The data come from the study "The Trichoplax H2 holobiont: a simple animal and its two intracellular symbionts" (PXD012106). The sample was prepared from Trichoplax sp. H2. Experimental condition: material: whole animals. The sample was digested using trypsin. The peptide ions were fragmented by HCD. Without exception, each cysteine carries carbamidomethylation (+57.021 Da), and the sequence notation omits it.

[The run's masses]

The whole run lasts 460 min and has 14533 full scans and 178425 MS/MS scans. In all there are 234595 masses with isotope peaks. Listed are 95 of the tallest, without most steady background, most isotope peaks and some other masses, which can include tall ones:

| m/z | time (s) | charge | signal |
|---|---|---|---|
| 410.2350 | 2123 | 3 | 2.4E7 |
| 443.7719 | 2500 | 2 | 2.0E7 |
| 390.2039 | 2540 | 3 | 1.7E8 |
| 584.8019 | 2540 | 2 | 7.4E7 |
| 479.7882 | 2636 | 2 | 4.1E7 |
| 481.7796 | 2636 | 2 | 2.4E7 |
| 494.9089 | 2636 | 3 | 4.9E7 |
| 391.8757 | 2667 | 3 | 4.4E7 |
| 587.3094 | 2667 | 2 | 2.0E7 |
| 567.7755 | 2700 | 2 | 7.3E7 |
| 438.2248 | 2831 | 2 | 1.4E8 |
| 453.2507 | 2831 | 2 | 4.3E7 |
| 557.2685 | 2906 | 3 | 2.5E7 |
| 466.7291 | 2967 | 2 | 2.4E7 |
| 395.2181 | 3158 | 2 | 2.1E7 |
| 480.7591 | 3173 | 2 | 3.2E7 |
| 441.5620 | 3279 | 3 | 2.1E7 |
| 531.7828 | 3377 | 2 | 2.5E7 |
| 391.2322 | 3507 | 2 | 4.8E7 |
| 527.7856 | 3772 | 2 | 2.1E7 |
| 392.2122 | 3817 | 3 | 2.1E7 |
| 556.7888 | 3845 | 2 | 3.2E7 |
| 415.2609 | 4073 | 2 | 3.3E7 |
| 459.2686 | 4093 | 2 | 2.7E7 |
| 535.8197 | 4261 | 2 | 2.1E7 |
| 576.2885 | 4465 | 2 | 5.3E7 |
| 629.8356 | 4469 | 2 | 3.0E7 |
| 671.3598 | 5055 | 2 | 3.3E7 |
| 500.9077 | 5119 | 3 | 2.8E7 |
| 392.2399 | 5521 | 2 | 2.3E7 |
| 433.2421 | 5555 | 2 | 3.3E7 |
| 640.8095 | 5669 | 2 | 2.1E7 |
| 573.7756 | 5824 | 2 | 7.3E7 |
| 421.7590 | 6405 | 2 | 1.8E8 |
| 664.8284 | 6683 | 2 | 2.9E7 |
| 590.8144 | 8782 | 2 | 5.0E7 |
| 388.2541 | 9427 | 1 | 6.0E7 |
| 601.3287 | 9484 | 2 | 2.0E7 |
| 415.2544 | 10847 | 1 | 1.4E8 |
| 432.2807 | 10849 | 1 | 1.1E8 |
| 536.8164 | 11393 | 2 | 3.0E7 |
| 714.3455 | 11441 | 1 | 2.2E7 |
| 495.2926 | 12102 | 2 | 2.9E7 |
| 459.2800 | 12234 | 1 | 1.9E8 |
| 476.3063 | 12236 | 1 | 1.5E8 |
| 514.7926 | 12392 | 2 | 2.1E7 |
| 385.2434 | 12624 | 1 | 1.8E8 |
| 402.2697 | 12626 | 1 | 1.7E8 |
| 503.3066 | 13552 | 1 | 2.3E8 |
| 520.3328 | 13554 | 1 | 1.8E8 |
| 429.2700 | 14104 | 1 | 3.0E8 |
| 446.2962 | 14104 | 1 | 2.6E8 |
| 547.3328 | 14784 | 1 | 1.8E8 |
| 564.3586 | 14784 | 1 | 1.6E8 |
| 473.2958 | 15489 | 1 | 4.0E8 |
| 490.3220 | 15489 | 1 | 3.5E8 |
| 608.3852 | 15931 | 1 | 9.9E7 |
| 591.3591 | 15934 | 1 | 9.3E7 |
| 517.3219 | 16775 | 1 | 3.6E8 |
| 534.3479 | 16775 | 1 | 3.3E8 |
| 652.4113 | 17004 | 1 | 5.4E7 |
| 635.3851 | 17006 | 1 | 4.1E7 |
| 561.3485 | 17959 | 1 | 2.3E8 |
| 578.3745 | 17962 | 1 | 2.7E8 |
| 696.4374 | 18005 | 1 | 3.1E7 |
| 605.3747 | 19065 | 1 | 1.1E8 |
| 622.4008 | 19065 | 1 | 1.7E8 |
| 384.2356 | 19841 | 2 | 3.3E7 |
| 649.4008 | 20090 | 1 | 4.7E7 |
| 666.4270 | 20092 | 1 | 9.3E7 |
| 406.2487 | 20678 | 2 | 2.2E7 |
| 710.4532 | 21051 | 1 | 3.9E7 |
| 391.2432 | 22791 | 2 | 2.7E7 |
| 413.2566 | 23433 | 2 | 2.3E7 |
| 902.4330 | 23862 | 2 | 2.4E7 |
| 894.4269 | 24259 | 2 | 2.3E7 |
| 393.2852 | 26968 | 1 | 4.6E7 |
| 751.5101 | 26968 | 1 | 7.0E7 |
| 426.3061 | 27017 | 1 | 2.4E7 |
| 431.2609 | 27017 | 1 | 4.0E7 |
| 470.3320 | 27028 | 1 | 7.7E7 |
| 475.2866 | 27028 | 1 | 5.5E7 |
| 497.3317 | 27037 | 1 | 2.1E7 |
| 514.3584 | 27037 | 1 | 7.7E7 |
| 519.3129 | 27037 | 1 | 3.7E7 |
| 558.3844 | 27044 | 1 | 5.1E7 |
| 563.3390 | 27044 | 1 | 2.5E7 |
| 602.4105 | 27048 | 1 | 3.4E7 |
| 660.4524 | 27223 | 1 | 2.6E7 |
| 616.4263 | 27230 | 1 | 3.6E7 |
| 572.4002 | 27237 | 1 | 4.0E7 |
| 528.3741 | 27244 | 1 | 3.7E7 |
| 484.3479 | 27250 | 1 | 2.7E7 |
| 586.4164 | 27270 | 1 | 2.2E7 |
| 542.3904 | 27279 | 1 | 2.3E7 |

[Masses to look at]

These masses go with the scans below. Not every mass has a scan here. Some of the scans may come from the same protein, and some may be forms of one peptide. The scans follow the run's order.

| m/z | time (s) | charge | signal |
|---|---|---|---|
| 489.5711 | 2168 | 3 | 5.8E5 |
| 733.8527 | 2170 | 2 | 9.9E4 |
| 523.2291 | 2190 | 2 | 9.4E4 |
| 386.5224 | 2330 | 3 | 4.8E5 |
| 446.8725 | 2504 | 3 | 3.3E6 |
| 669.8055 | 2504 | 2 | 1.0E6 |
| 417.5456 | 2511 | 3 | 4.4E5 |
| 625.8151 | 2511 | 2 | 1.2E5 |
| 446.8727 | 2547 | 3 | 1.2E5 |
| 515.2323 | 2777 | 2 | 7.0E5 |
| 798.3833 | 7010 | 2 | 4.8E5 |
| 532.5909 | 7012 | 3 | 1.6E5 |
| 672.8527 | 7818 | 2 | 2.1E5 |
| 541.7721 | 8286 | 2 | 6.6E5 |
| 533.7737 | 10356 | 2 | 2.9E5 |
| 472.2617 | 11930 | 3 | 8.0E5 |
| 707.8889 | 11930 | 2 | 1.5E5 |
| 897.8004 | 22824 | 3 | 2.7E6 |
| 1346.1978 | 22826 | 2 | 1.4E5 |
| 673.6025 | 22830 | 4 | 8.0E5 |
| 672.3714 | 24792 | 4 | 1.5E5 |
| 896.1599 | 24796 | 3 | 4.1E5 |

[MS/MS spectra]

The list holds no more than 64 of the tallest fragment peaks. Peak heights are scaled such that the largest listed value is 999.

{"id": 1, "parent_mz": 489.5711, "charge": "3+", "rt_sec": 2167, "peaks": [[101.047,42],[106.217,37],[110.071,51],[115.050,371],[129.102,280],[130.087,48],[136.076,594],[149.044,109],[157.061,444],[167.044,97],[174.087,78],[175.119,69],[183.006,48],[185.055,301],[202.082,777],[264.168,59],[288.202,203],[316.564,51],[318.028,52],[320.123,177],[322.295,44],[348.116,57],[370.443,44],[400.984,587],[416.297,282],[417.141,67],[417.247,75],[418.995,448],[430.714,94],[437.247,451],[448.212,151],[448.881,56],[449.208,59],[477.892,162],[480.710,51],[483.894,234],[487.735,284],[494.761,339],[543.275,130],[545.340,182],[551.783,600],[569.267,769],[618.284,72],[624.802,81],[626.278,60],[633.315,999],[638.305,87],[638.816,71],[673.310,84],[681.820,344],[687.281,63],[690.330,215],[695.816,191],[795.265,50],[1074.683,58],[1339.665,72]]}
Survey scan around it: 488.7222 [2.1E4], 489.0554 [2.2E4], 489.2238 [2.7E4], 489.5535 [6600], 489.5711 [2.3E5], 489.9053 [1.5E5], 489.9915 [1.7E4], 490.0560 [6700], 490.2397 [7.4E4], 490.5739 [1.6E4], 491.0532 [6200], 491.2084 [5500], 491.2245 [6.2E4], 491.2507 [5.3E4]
Fragment annotation:
y10^2	633.315
b2	202.082
y9^2	551.783
immonium Y	136.076
y7^2	437.247
y11-NH3^2	681.820
y8^2	494.761
b2-NH3	185.055
y3	416.297
y1-H2O	129.102
precursor-NH3^3	483.894
y11^2	690.330
y4	545.340
y9-NH3^2	543.275
y10-NH3^2	624.802
a2	174.087
y4-H2O^2	264.168
b3-NH3	348.116
y1-NH3	130.087
Shortlist:
  SNYNDRGDEIRK (almost certain)

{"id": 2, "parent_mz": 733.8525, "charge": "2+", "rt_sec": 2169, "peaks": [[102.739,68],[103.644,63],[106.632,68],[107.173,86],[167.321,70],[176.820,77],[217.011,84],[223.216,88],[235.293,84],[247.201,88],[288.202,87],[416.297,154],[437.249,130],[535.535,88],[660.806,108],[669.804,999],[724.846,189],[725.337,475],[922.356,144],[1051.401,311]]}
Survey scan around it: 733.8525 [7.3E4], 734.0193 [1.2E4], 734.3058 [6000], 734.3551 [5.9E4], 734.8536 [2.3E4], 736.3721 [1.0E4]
Fragment annotation:
precursor-NH3^2	725.337
b9	1051.401
precursor-H2O^2	724.846
y3	416.297
b8	922.356
y7^2	437.249
b11^2	660.806
Shortlist:
  SNYNDRGDEIRK (highly likely)

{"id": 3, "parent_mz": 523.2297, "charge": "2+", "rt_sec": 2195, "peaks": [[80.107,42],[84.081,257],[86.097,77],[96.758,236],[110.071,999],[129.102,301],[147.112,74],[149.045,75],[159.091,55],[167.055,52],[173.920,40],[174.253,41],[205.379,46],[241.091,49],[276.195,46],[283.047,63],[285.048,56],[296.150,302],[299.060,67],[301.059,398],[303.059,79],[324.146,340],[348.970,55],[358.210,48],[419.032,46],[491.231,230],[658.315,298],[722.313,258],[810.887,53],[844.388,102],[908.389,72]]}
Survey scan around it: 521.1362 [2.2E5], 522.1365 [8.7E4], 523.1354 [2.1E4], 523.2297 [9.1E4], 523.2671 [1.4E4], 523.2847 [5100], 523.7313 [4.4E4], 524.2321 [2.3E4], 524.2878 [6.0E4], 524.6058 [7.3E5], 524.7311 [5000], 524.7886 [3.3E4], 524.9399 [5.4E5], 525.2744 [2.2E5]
Fragment annotation:
immonium H	110.071
b2	324.146
a2	296.150
y1-H2O	129.102
y8-CH4SO	658.315
y8	722.313
immonium K-NH3	84.081
precursor-CH4SO^2	491.231
y1	147.112
y9	908.389
immonium W	159.091
y4-CH4SO	358.210
Shortlist:
  HWGGGEM(+15.99)GAK (highly likely)

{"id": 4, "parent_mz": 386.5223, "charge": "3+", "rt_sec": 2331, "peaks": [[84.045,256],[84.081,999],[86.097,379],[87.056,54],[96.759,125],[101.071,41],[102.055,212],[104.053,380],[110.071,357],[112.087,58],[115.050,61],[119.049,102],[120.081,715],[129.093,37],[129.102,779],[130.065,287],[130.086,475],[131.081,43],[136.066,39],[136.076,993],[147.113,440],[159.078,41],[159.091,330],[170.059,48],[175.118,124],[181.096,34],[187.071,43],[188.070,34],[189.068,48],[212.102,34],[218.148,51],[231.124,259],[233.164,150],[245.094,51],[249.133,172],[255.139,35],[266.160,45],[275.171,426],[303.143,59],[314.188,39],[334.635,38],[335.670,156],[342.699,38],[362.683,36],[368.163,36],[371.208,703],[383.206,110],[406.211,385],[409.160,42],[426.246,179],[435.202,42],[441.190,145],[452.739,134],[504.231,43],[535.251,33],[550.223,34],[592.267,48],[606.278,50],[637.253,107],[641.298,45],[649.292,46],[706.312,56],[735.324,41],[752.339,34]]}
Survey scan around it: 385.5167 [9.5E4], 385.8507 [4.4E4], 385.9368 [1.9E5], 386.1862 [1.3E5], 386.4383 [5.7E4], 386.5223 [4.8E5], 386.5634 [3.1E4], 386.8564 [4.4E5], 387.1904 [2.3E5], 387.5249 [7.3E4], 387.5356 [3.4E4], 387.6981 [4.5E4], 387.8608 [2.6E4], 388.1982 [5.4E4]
Fragment annotation:
immonium K-NH3	84.081
y1-H2O	129.102
y1-NH3	130.086
y1	147.113
y3	275.171
y4	406.211
immonium M	104.053
immonium H	110.071
immonium W	159.091
immonium E-H2O	84.045
immonium E	102.055
b2-NH3	249.133
b6-H2O^2	303.143
y8	706.312
y2	218.148
b6-NH3	606.278
y6	592.267
y7	649.292
b2	266.160
b7-NH3	735.324
b7-NH3^2	368.163
b4^2	255.139
b7	752.339
y5	535.251
Shortlist:
  KHWGGGEMGAK (almost certain)

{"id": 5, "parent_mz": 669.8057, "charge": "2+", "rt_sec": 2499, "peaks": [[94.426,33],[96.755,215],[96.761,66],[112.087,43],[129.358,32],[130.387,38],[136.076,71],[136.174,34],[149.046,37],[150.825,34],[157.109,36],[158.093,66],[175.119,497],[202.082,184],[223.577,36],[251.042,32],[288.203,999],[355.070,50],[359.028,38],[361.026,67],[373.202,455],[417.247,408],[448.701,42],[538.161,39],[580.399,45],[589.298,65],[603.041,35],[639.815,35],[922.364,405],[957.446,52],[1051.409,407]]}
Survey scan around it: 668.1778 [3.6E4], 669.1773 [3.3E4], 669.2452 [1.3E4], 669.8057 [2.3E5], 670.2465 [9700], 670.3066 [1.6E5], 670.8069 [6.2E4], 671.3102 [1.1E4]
Compared with scan 2, this peptide measures about 128.09 Da lighter. Shared peaks include that scan's b8 and b9. Moved by the same mass, divided by the ion's charge: scan 2's y3 to 288.203 (y2 here), y7^2 to 373.202 (y6^2 here).
Fragment annotation:
y2	288.203
y1	175.119
y6^2	373.202
y3	417.247
b9	1051.409
b8	922.364
b2	202.082
immonium Y	136.076
y1-NH3	158.093
y5	589.298
y8-NH3	957.446
immonium R-NH3	112.087
y1-H2O	157.109
Shortlist:
  SNYNDRGDEIR (almost certain)

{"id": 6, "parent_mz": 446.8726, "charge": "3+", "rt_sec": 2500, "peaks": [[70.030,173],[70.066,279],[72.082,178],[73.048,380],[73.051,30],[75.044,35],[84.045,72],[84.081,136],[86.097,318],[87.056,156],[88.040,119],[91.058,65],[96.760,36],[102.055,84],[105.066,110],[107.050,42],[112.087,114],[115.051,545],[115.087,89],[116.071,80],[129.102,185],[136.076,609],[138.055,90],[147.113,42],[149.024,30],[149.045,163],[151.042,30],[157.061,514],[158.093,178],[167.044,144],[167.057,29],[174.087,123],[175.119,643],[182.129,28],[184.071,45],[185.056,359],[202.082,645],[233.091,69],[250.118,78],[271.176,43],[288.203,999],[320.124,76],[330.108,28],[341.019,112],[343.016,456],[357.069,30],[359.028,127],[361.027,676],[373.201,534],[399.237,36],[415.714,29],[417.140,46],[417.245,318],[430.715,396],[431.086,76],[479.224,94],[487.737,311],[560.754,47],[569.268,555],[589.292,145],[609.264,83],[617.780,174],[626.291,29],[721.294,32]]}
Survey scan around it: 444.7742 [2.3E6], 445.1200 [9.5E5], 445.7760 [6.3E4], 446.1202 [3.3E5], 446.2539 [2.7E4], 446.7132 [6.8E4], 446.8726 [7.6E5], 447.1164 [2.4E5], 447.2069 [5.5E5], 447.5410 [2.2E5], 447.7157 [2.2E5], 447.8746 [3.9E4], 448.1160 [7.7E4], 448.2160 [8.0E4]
Same neutral mass as scan 5, at another charge and at about the same time. Recurring here: scan 5's b2, y1, y2, y3, y5 and y6^2.
Fragment annotation:
y2	288.203
b2	202.082
y1	175.119
immonium Y	136.076
y9^2	569.268
y6^2	373.201
y7^2	430.715
b2-NH3	185.056
immonium L/I	86.097
y3	417.245
y8^2	487.737
y1-NH3	158.093
y10-NH3^2	617.780
immonium N	87.056
y5	589.292
a2	174.087
immonium D	88.040
immonium R-NH3	112.087
y8-NH3^2	479.224
immonium E	102.055
immonium E-H2O	84.045
y9-NH3^2	560.754
b2-H2O	184.071
y2-NH3	271.176
y3-H2O	399.237
y10^2	626.291
Shortlist:
  SNYNDRGDEIR (almost certain)

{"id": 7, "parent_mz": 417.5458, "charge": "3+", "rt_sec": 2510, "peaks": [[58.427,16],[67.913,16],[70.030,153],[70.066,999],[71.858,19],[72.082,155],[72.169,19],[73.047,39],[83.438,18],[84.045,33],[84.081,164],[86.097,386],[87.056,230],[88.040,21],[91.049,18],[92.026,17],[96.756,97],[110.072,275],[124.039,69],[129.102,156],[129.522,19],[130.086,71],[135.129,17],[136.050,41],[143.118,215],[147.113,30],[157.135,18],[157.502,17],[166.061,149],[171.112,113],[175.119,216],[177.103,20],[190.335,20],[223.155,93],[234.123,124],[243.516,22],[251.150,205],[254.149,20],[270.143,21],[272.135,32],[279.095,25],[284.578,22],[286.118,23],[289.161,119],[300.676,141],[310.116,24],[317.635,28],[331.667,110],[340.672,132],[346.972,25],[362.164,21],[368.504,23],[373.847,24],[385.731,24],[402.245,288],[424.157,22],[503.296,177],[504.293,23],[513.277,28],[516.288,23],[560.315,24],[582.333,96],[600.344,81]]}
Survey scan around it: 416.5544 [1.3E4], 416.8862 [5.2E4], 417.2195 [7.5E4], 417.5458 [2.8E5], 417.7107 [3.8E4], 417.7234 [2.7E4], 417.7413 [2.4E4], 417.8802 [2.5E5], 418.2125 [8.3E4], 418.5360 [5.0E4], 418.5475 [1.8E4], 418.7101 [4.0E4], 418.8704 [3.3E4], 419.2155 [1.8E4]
Fragment annotation:
immonium P	70.066
immonium L/I	86.097
y3	402.245
immonium H	110.072
immonium N	87.056
y1	175.119
b2	251.150
y4	503.296
y5^2	300.676
y2	289.161
y5-H2O	582.333
a2	223.155
y5	600.344
y2-NH3	272.135
b6-NH3^2	317.635
int(HGD)	310.116
int(HGDN)	424.157
immonium D	88.040
Shortlist:
  IHGDNNPTINR (almost certain)

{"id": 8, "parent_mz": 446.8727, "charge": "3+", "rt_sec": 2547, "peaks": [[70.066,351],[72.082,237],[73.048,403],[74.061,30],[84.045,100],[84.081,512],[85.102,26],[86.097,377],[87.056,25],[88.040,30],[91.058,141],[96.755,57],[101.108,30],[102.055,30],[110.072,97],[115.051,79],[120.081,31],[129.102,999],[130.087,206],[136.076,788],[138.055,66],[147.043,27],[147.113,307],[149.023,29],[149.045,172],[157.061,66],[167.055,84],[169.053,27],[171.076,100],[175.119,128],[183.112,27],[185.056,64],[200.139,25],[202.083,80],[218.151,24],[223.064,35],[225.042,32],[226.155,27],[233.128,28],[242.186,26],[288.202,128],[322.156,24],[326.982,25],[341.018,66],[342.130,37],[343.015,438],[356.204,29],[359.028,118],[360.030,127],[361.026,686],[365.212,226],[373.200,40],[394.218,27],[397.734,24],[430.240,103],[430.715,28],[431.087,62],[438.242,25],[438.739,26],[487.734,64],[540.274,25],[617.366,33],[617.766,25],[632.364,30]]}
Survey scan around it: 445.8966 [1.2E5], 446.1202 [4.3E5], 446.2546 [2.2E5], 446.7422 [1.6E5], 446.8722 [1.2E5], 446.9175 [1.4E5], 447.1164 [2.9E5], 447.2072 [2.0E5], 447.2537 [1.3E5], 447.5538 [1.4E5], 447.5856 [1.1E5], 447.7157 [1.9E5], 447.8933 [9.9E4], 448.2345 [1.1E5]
Same precursor as scan 6. Shared peaks include scan 6's b2, y1, y2, y6^2, y7^2 and y8^2.
Fragment annotation:
immonium Y	136.076
immonium L/I	86.097
y2	288.202
y1	175.119
immonium E-H2O	84.045
b2	202.083
b2-NH3	185.056
y8^2	487.734
y6^2	373.200
immonium E	102.055
immonium D	88.040
y7^2	430.715
immonium N	87.056
Shortlist:
  SNYNDRGDEIR (almost certain)

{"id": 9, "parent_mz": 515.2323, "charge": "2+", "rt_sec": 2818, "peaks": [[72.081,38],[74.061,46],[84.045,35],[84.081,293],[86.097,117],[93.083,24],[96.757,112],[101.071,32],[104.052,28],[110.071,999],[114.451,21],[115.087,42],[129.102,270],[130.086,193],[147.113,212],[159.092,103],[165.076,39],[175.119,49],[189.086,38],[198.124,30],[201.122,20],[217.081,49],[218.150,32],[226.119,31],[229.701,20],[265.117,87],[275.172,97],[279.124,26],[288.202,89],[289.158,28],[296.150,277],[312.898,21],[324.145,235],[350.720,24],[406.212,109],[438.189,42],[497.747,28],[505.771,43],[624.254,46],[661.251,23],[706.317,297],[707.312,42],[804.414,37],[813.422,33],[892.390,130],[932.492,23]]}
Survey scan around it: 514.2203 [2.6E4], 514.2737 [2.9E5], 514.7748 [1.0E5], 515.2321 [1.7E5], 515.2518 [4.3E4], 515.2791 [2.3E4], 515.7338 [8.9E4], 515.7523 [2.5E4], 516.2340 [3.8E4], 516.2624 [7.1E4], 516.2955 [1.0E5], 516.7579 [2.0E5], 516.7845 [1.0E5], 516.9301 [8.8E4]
Compared with scan 3, the neutral mass is about 15.99 Da lighter. Recurring here: that scan's b2 and y1. Shifted by that mass: scan 3's y8 to 706.317, y9 to 892.390.
Fragment annotation:
immonium H	110.071
y8	706.317
immonium K-NH3	84.081
a2	296.150
y1-H2O	129.102
b2	324.145
y1	147.113
y1-NH3	130.086
y9	892.390
y4	406.212
immonium W	159.092
y3	275.172
b6	624.254
b4	438.189
immonium E-H2O	84.045
y2	218.150
immonium M	104.052
y2-NH3	201.122
Shortlist:
  HWGGGEMGAK (almost certain)

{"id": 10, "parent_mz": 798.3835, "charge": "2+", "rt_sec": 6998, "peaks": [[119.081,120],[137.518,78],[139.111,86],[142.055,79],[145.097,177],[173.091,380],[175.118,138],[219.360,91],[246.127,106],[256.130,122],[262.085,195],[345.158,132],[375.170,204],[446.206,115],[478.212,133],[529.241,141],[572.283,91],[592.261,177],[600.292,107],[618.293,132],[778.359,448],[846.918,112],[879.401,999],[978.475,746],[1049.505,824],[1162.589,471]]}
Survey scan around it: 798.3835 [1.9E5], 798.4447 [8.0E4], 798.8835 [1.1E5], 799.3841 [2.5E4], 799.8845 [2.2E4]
Fragment annotation:
y8	879.401
y10	1049.505
y9	978.475
y11	1162.589
y7	778.359
b2	173.091
int(TCL)	375.170
int(TC)	262.085
a2	145.097
y5	592.261
b5-H2O	529.241
y4	478.212
b6	618.293
int(CLA)	345.158
b3-H2O	256.130
int(ATCL)	446.206
Shortlist:
  TATCLAVTSVNSEDK (almost certain)

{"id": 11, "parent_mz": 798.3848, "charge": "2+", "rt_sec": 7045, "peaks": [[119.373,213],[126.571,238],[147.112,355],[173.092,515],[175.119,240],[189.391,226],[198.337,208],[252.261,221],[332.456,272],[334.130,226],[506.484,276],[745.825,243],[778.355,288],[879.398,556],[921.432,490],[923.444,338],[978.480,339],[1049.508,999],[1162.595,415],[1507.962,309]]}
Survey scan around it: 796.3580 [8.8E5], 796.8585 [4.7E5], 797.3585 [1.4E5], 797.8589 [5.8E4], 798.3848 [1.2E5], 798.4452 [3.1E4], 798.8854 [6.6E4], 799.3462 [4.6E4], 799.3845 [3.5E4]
The same precursor as scan 10. Recurring here: scan 10's b2, y7, y8, y9, y10 and y11.
Fragment annotation:
y10	1049.508
y8	879.398
b2	173.092
y11	1162.595
y1	147.112
y9	978.480
y7	778.355
Shortlist:
  TATCLAVTSVNSEDK (almost certain)

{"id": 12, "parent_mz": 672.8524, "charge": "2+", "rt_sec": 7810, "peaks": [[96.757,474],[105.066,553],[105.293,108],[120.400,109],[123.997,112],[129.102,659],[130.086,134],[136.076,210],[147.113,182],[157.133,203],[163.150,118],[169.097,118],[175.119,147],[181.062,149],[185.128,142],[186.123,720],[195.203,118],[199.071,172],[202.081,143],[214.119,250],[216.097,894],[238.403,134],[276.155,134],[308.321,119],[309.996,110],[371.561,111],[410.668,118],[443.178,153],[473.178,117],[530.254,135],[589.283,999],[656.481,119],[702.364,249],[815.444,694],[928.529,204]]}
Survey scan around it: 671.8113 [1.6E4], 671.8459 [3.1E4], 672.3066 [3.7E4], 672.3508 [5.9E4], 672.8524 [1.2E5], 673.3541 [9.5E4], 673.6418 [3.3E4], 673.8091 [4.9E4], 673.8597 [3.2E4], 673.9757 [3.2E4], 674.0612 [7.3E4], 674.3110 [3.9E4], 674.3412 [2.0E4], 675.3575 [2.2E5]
Fragment annotation:
y5	589.283
b2	216.097
y7	815.444
y1-H2O	129.102
y6	702.364
y8	928.529
y1	147.113
b2-NH3	199.071
int(PSEE)	443.178
int(SN)	202.081
b5	530.254
y2	276.155
y1-NH3	130.086
Shortlist:
  SQSNILLPSEEK (almost certain)

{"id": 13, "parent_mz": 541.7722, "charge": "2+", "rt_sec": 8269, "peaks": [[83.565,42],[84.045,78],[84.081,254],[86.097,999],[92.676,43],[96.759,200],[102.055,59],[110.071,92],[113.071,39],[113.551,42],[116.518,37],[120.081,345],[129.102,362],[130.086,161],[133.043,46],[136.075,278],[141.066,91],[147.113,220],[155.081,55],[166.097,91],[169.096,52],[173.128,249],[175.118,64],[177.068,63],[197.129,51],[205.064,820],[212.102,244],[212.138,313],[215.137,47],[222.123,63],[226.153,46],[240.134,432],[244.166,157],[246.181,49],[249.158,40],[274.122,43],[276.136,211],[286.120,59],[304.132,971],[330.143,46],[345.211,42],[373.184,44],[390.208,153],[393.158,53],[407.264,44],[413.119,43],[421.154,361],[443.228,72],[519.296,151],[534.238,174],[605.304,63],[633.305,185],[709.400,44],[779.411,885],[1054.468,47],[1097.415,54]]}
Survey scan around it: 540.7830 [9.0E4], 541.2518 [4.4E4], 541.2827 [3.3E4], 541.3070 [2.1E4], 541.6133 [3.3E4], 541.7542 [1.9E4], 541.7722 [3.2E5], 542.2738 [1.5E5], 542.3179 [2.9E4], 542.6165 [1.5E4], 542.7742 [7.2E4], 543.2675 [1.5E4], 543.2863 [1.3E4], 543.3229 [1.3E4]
Fragment annotation:
immonium L/I	86.097
b3	304.132
y6	779.411
b2	205.064
b3-CH4SO	240.134
y1-H2O	129.102
int(PYC)	421.154
immonium Y	136.075
immonium K-NH3	84.081
y1	147.113
a3	276.136
int(PYCIV)	633.305
int(PYCI)	534.238
y1-NH3	130.086
y6^2	390.208
y4	519.296
b2-CH4SO	141.066
a2	177.068
b3-H2O	286.120
int(VP)	197.129
y2	246.181
immonium C(cam)	133.043
int(CI)	274.122
Shortlist:
  M(+15.99)GVPYCIVK (almost certain)

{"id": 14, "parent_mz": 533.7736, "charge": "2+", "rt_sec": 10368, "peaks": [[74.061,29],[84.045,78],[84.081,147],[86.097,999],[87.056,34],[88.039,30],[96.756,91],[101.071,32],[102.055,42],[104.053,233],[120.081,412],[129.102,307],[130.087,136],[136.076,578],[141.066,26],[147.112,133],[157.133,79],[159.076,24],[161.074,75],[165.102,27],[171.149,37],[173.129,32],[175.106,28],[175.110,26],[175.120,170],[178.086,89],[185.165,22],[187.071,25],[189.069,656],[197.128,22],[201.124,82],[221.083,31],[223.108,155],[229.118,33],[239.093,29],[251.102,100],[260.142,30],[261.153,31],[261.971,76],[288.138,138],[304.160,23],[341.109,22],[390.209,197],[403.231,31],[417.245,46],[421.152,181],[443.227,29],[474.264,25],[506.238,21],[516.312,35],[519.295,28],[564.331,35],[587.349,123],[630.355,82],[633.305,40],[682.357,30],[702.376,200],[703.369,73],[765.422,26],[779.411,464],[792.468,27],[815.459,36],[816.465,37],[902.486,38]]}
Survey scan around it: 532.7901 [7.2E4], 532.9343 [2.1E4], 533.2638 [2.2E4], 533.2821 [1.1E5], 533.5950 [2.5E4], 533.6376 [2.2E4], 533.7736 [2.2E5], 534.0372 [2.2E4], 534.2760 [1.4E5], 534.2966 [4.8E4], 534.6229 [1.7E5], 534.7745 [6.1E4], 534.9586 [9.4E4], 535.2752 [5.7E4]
Against scan 13, this peptide measures about 16.00 Da lighter. The peaks in common include that scan's y1, y4, y6 and y6^2. Shifted by that mass: that scan's b2 to 189.069, b3 to 288.138.
Fragment annotation:
immonium L/I	86.097
b2	189.069
immonium Y	136.076
y6	779.411
y1-H2O	129.102
immonium M	104.053
y6^2	390.209
int(PYC)	421.152
immonium K-NH3	84.081
b3	288.138
y1-NH3	130.087
y1	147.112
a2	161.074
int(PYCIV)	633.305
a3	260.142
y5	682.357
y4	519.295
int(VP)	197.128
Shortlist:
  MGVPYCIVK (almost certain)

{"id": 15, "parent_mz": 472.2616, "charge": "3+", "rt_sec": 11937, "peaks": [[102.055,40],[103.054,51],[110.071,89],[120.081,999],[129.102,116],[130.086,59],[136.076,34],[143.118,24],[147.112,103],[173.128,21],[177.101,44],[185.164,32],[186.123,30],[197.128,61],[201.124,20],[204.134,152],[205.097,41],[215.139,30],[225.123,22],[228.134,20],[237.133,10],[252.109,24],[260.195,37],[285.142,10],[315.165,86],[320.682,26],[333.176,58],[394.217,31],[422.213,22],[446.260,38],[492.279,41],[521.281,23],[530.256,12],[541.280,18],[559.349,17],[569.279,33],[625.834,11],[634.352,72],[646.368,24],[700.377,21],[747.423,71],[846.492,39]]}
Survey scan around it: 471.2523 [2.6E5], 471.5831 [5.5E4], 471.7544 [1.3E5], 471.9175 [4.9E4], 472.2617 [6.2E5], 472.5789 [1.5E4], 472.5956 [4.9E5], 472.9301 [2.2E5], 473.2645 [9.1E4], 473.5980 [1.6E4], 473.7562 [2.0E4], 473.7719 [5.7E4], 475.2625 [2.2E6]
Fragment annotation:
immonium F	120.081
y2	204.134
y1-H2O	129.102
y1	147.112
immonium H	110.071
y3-H2O	315.165
y12^2	634.352
y7	747.423
y1-NH3	130.086
y3	333.176
a2	177.101
b2	205.097
y9^2	492.279
immonium E	102.055
y8	846.492
y4	446.260
b5	569.279
y2-H2O	186.123
y6	646.368
int(NH)	252.109
int(GLNH)	422.213
int(VT-CO)	173.128
int(VT)	201.124
int(LN)	228.134
y5	559.349
b12-H2O^2	625.834
b5^2	285.142
int(HV)	237.133
Shortlist:
  FGLNHVTSLIEGK (almost certain)

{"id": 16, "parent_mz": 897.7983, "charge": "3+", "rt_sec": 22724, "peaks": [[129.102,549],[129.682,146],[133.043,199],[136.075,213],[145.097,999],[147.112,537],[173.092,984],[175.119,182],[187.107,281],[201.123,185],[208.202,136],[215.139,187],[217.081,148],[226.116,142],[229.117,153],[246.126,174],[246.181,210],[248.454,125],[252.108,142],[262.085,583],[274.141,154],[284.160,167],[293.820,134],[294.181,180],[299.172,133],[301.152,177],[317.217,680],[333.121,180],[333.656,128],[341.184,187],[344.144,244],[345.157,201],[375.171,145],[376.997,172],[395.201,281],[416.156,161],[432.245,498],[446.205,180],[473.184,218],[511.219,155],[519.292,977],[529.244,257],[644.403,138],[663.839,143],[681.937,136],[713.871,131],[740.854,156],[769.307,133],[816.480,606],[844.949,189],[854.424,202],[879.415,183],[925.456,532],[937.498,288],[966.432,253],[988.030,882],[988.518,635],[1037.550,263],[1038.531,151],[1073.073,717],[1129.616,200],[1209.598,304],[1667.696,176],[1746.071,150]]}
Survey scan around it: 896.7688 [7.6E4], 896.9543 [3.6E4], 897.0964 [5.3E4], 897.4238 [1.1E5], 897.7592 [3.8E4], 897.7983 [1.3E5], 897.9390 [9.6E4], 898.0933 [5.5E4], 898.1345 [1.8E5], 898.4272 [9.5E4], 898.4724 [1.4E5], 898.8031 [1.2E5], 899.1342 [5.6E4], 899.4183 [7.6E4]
Fragment annotation:
a2	145.097
b2	173.092
y19^2	988.030
y21^2	1073.073
y3	317.217
y8	816.480
int(TC)	262.085
y1-H2O	129.102
y1	147.112
y4	432.245
y18^2	937.498
int(SV)	187.107
y20^2	1037.550
b5-H2O	529.244
y2	246.181
int(CLA)	345.157
y22^2	1129.616
immonium C(cam)	133.043
int(TL)	215.139
int(VT)	201.123
int(ATCL)	446.205
int(ATC)	333.121
int(SVN)	301.152
b4-H2O	416.156
b3	274.141
int(SE)	217.081
int(TCL)	375.171
y6	644.403
int(NAL)	299.172
Shortlist:
  TATCLAVTSVNSEDKNALATLVDAVK (almost certain)

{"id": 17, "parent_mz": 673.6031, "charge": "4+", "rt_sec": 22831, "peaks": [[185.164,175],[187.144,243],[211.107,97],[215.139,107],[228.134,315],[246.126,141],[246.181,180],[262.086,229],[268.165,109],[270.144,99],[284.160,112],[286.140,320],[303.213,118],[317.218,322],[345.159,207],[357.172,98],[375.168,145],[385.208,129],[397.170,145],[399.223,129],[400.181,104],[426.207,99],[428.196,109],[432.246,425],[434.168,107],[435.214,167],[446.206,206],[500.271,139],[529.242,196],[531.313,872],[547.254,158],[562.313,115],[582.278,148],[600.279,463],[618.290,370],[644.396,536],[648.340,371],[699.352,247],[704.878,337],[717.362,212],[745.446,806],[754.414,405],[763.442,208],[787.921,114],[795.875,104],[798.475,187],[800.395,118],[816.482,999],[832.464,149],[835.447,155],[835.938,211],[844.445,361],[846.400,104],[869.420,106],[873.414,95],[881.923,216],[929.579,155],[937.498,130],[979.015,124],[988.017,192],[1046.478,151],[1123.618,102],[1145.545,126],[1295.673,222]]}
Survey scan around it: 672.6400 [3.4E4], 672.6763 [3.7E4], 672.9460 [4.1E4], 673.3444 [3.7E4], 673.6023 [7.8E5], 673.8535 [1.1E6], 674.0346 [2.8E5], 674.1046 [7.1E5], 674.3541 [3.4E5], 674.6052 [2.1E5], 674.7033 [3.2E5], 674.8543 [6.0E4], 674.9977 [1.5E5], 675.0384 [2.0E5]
Same neutral mass as scan 16, in a different charge state, but 2 min later. The peaks in common include that scan's y2, y3, y4, y6, y8, y18^2 and y19^2.
Fragment annotation:
y8	816.482
y5	531.313
y7	745.446
y6	644.396
b6-H2O	600.279
y4	432.246
y25^4	648.340
b6	618.290
y16^2	844.445
y3	317.218
int(VDA)	286.140
b7-H2O	699.352
int(TL-CO)	187.144
int(TC)	262.086
y25^2	1295.673
b17^2	881.923
b7	717.362
y16-NH3^2	835.938
int(CLA)	345.159
int(ATCL)	446.206
b5-H2O	529.242
y19^2	988.017
y8-H2O	798.475
y2	246.181
b5	547.254
y16-H2O^2	835.447
int(TCL)	375.168
y18^2	937.498
int(VDAV)	385.208
int(LVDA)	399.223
y19-H2O^2	979.015
b8-H2O	800.395
int(TL)	215.139
b4	434.168
b16^2	846.400
Shortlist:
  TATCLAVTSVNSEDKNALATLVDAVK (almost certain)

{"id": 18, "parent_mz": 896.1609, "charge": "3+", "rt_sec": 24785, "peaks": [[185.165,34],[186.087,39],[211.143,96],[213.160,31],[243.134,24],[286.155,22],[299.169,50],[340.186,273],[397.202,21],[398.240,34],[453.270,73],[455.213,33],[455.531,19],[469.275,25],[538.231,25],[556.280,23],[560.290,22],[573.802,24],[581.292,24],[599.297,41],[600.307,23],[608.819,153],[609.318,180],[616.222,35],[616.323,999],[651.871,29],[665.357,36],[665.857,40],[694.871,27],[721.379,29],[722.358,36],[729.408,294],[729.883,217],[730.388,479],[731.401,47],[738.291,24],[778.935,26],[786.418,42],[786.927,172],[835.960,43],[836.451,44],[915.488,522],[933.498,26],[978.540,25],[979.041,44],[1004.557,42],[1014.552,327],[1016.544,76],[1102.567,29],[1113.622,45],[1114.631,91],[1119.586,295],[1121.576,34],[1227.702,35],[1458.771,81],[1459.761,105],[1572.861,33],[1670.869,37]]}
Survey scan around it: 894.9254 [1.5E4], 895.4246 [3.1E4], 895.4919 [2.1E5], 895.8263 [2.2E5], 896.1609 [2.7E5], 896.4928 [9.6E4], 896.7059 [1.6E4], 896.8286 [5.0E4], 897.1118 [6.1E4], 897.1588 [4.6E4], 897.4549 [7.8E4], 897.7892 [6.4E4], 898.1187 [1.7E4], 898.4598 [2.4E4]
Fragment annotation:
y5	616.323
y7	915.488
b14^2 13C	730.388
y8	1014.552
b11	1119.586
y6	729.408
int(PIE)	340.186
b14^2	729.883
b12^2 13C	609.318
b12^2	608.819
int(PI)	211.143
y9 13C	1114.631
b14	1458.771
y17^2	1016.544
int(PIEL)	453.270
b3	299.169
y9	1113.622
b18^2 13C	979.041
b16^2	835.960
b10	1004.557
b15^2	786.418
y5-NH3	599.297
b13^2 13C	665.857
b2	186.087
b13^2	665.357
int(LV-CO)	185.165
b4	398.240
int(DPIE)	455.213
int(LV)	213.160
b14-NH3^2	721.379
b11-NH3	1102.567
b5	469.275
b18^2	978.540
int(IE)	243.134
b12-NH3^2	600.307
b11^2	560.290
int(VW)	286.155
Shortlist:
  ANLVAIAHDVDPIELVVWLPALCR via the M+2 peak (almost certain)

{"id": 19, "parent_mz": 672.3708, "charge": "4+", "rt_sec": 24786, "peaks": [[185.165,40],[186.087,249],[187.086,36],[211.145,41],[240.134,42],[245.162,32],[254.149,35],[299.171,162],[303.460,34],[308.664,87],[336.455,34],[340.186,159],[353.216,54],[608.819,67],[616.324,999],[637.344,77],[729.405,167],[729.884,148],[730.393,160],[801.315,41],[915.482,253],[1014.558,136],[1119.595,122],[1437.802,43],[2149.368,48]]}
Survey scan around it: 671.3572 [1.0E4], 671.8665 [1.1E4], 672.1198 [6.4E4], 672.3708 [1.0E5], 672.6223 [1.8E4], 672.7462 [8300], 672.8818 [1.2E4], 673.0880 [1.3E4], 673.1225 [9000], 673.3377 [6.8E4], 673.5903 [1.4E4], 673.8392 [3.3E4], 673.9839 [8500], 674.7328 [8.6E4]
Fragment annotation:
y5	616.324
y7	915.482
b2	186.087
y6	729.405
b3	299.171
b14^2 13C	730.393
int(PIE)	340.186
b14^2	729.884
y8	1014.558
b11	1119.595
y5^2	308.664
b12^2	608.819
int(PI)	211.145
Shortlist:
  ANLVAIAHDVDPIELVVWLPALCR via the M+2 peak (highly likely)

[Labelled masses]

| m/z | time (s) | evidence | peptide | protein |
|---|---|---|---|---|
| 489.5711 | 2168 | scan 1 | SNYNDRGDEIRK | 60S ribosomal protein L7a (B3RP05) |
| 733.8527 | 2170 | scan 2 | SNYNDRGDEIRK | 60S ribosomal protein L7a (B3RP05) |
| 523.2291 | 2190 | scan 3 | HWGGGEM(+15.99)GAK | 60S ribosomal protein L7a (B3RP05) |
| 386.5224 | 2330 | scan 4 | KHWGGGEMGAK | 60S ribosomal protein L7a (B3RP05) |
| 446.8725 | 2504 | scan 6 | SNYNDRGDEIR | 60S ribosomal protein L7a (B3RP05) |
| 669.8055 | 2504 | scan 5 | SNYNDRGDEIR | 60S ribosomal protein L7a (B3RP05) |
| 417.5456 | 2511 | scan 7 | IHGDNNPTINR | Ras-related protein Rab-43 (B3RUU3) |
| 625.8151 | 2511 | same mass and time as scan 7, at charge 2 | IHGDNNPTINR | Ras-related protein Rab-43 (B3RUU3) |
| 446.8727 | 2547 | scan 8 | SNYNDRGDEIR | 60S ribosomal protein L7a (B3RP05) |
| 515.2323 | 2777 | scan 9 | HWGGGEMGAK | 60S ribosomal protein L7a (B3RP05) |
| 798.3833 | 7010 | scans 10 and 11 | TATCLAVTSVNSEDK | 60S ribosomal protein L7a (B3RP05) |
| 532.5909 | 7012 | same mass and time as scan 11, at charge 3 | TATCLAVTSVNSEDK | 60S ribosomal protein L7a (B3RP05) |
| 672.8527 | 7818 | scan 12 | SQSNILLPSEEK | Ras-related protein Rab-43 (B3RUU3) |
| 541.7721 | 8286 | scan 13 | M(+15.99)GVPYCIVK | 60S ribosomal protein L7a (B3RP05) |
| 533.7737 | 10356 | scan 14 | MGVPYCIVK | 60S ribosomal protein L7a (B3RP05) |
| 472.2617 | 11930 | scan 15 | FGLNHVTSLIEGK | 60S ribosomal protein L7a (B3RP05) |
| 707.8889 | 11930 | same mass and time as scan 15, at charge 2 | FGLNHVTSLIEGK | 60S ribosomal protein L7a (B3RP05) |
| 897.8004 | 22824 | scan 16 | TATCLAVTSVNSEDKNALATLVDAVK | 60S ribosomal protein L7a (B3RP05) |
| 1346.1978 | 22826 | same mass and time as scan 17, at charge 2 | TATCLAVTSVNSEDKNALATLVDAVK | 60S ribosomal protein L7a (B3RP05) |
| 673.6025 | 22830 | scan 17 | TATCLAVTSVNSEDKNALATLVDAVK | 60S ribosomal protein L7a (B3RP05) |
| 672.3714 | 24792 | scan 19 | ANLVAIAHDVDPIELVVWLPALCR via the M+2 peak | 60S ribosomal protein L7a (B3RP05) |
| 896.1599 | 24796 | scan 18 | ANLVAIAHDVDPIELVVWLPALCR via the M+2 peak | 60S ribosomal protein L7a (B3RP05) |

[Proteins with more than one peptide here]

- Scans 1, 2, 3, 4, 5, 6, 8, 9, 10, 11, 13, 14, 15, 16, 17, 18 and 19: 9 peptides of 60S ribosomal protein L7a (TRIADDRAFT_37190, B3RP05, Trichoplax adhaerens). These scans cover residues 137-149, 151-174, 176-184 and 197-244 of its 265 residues.
- Scans 7 and 12: 2 peptides of Ras-related protein Rab-43 (TRIADDRAFT_24368, B3RUU3, Trichoplax adhaerens). These scans cover residues 185-207 of its 215 residues.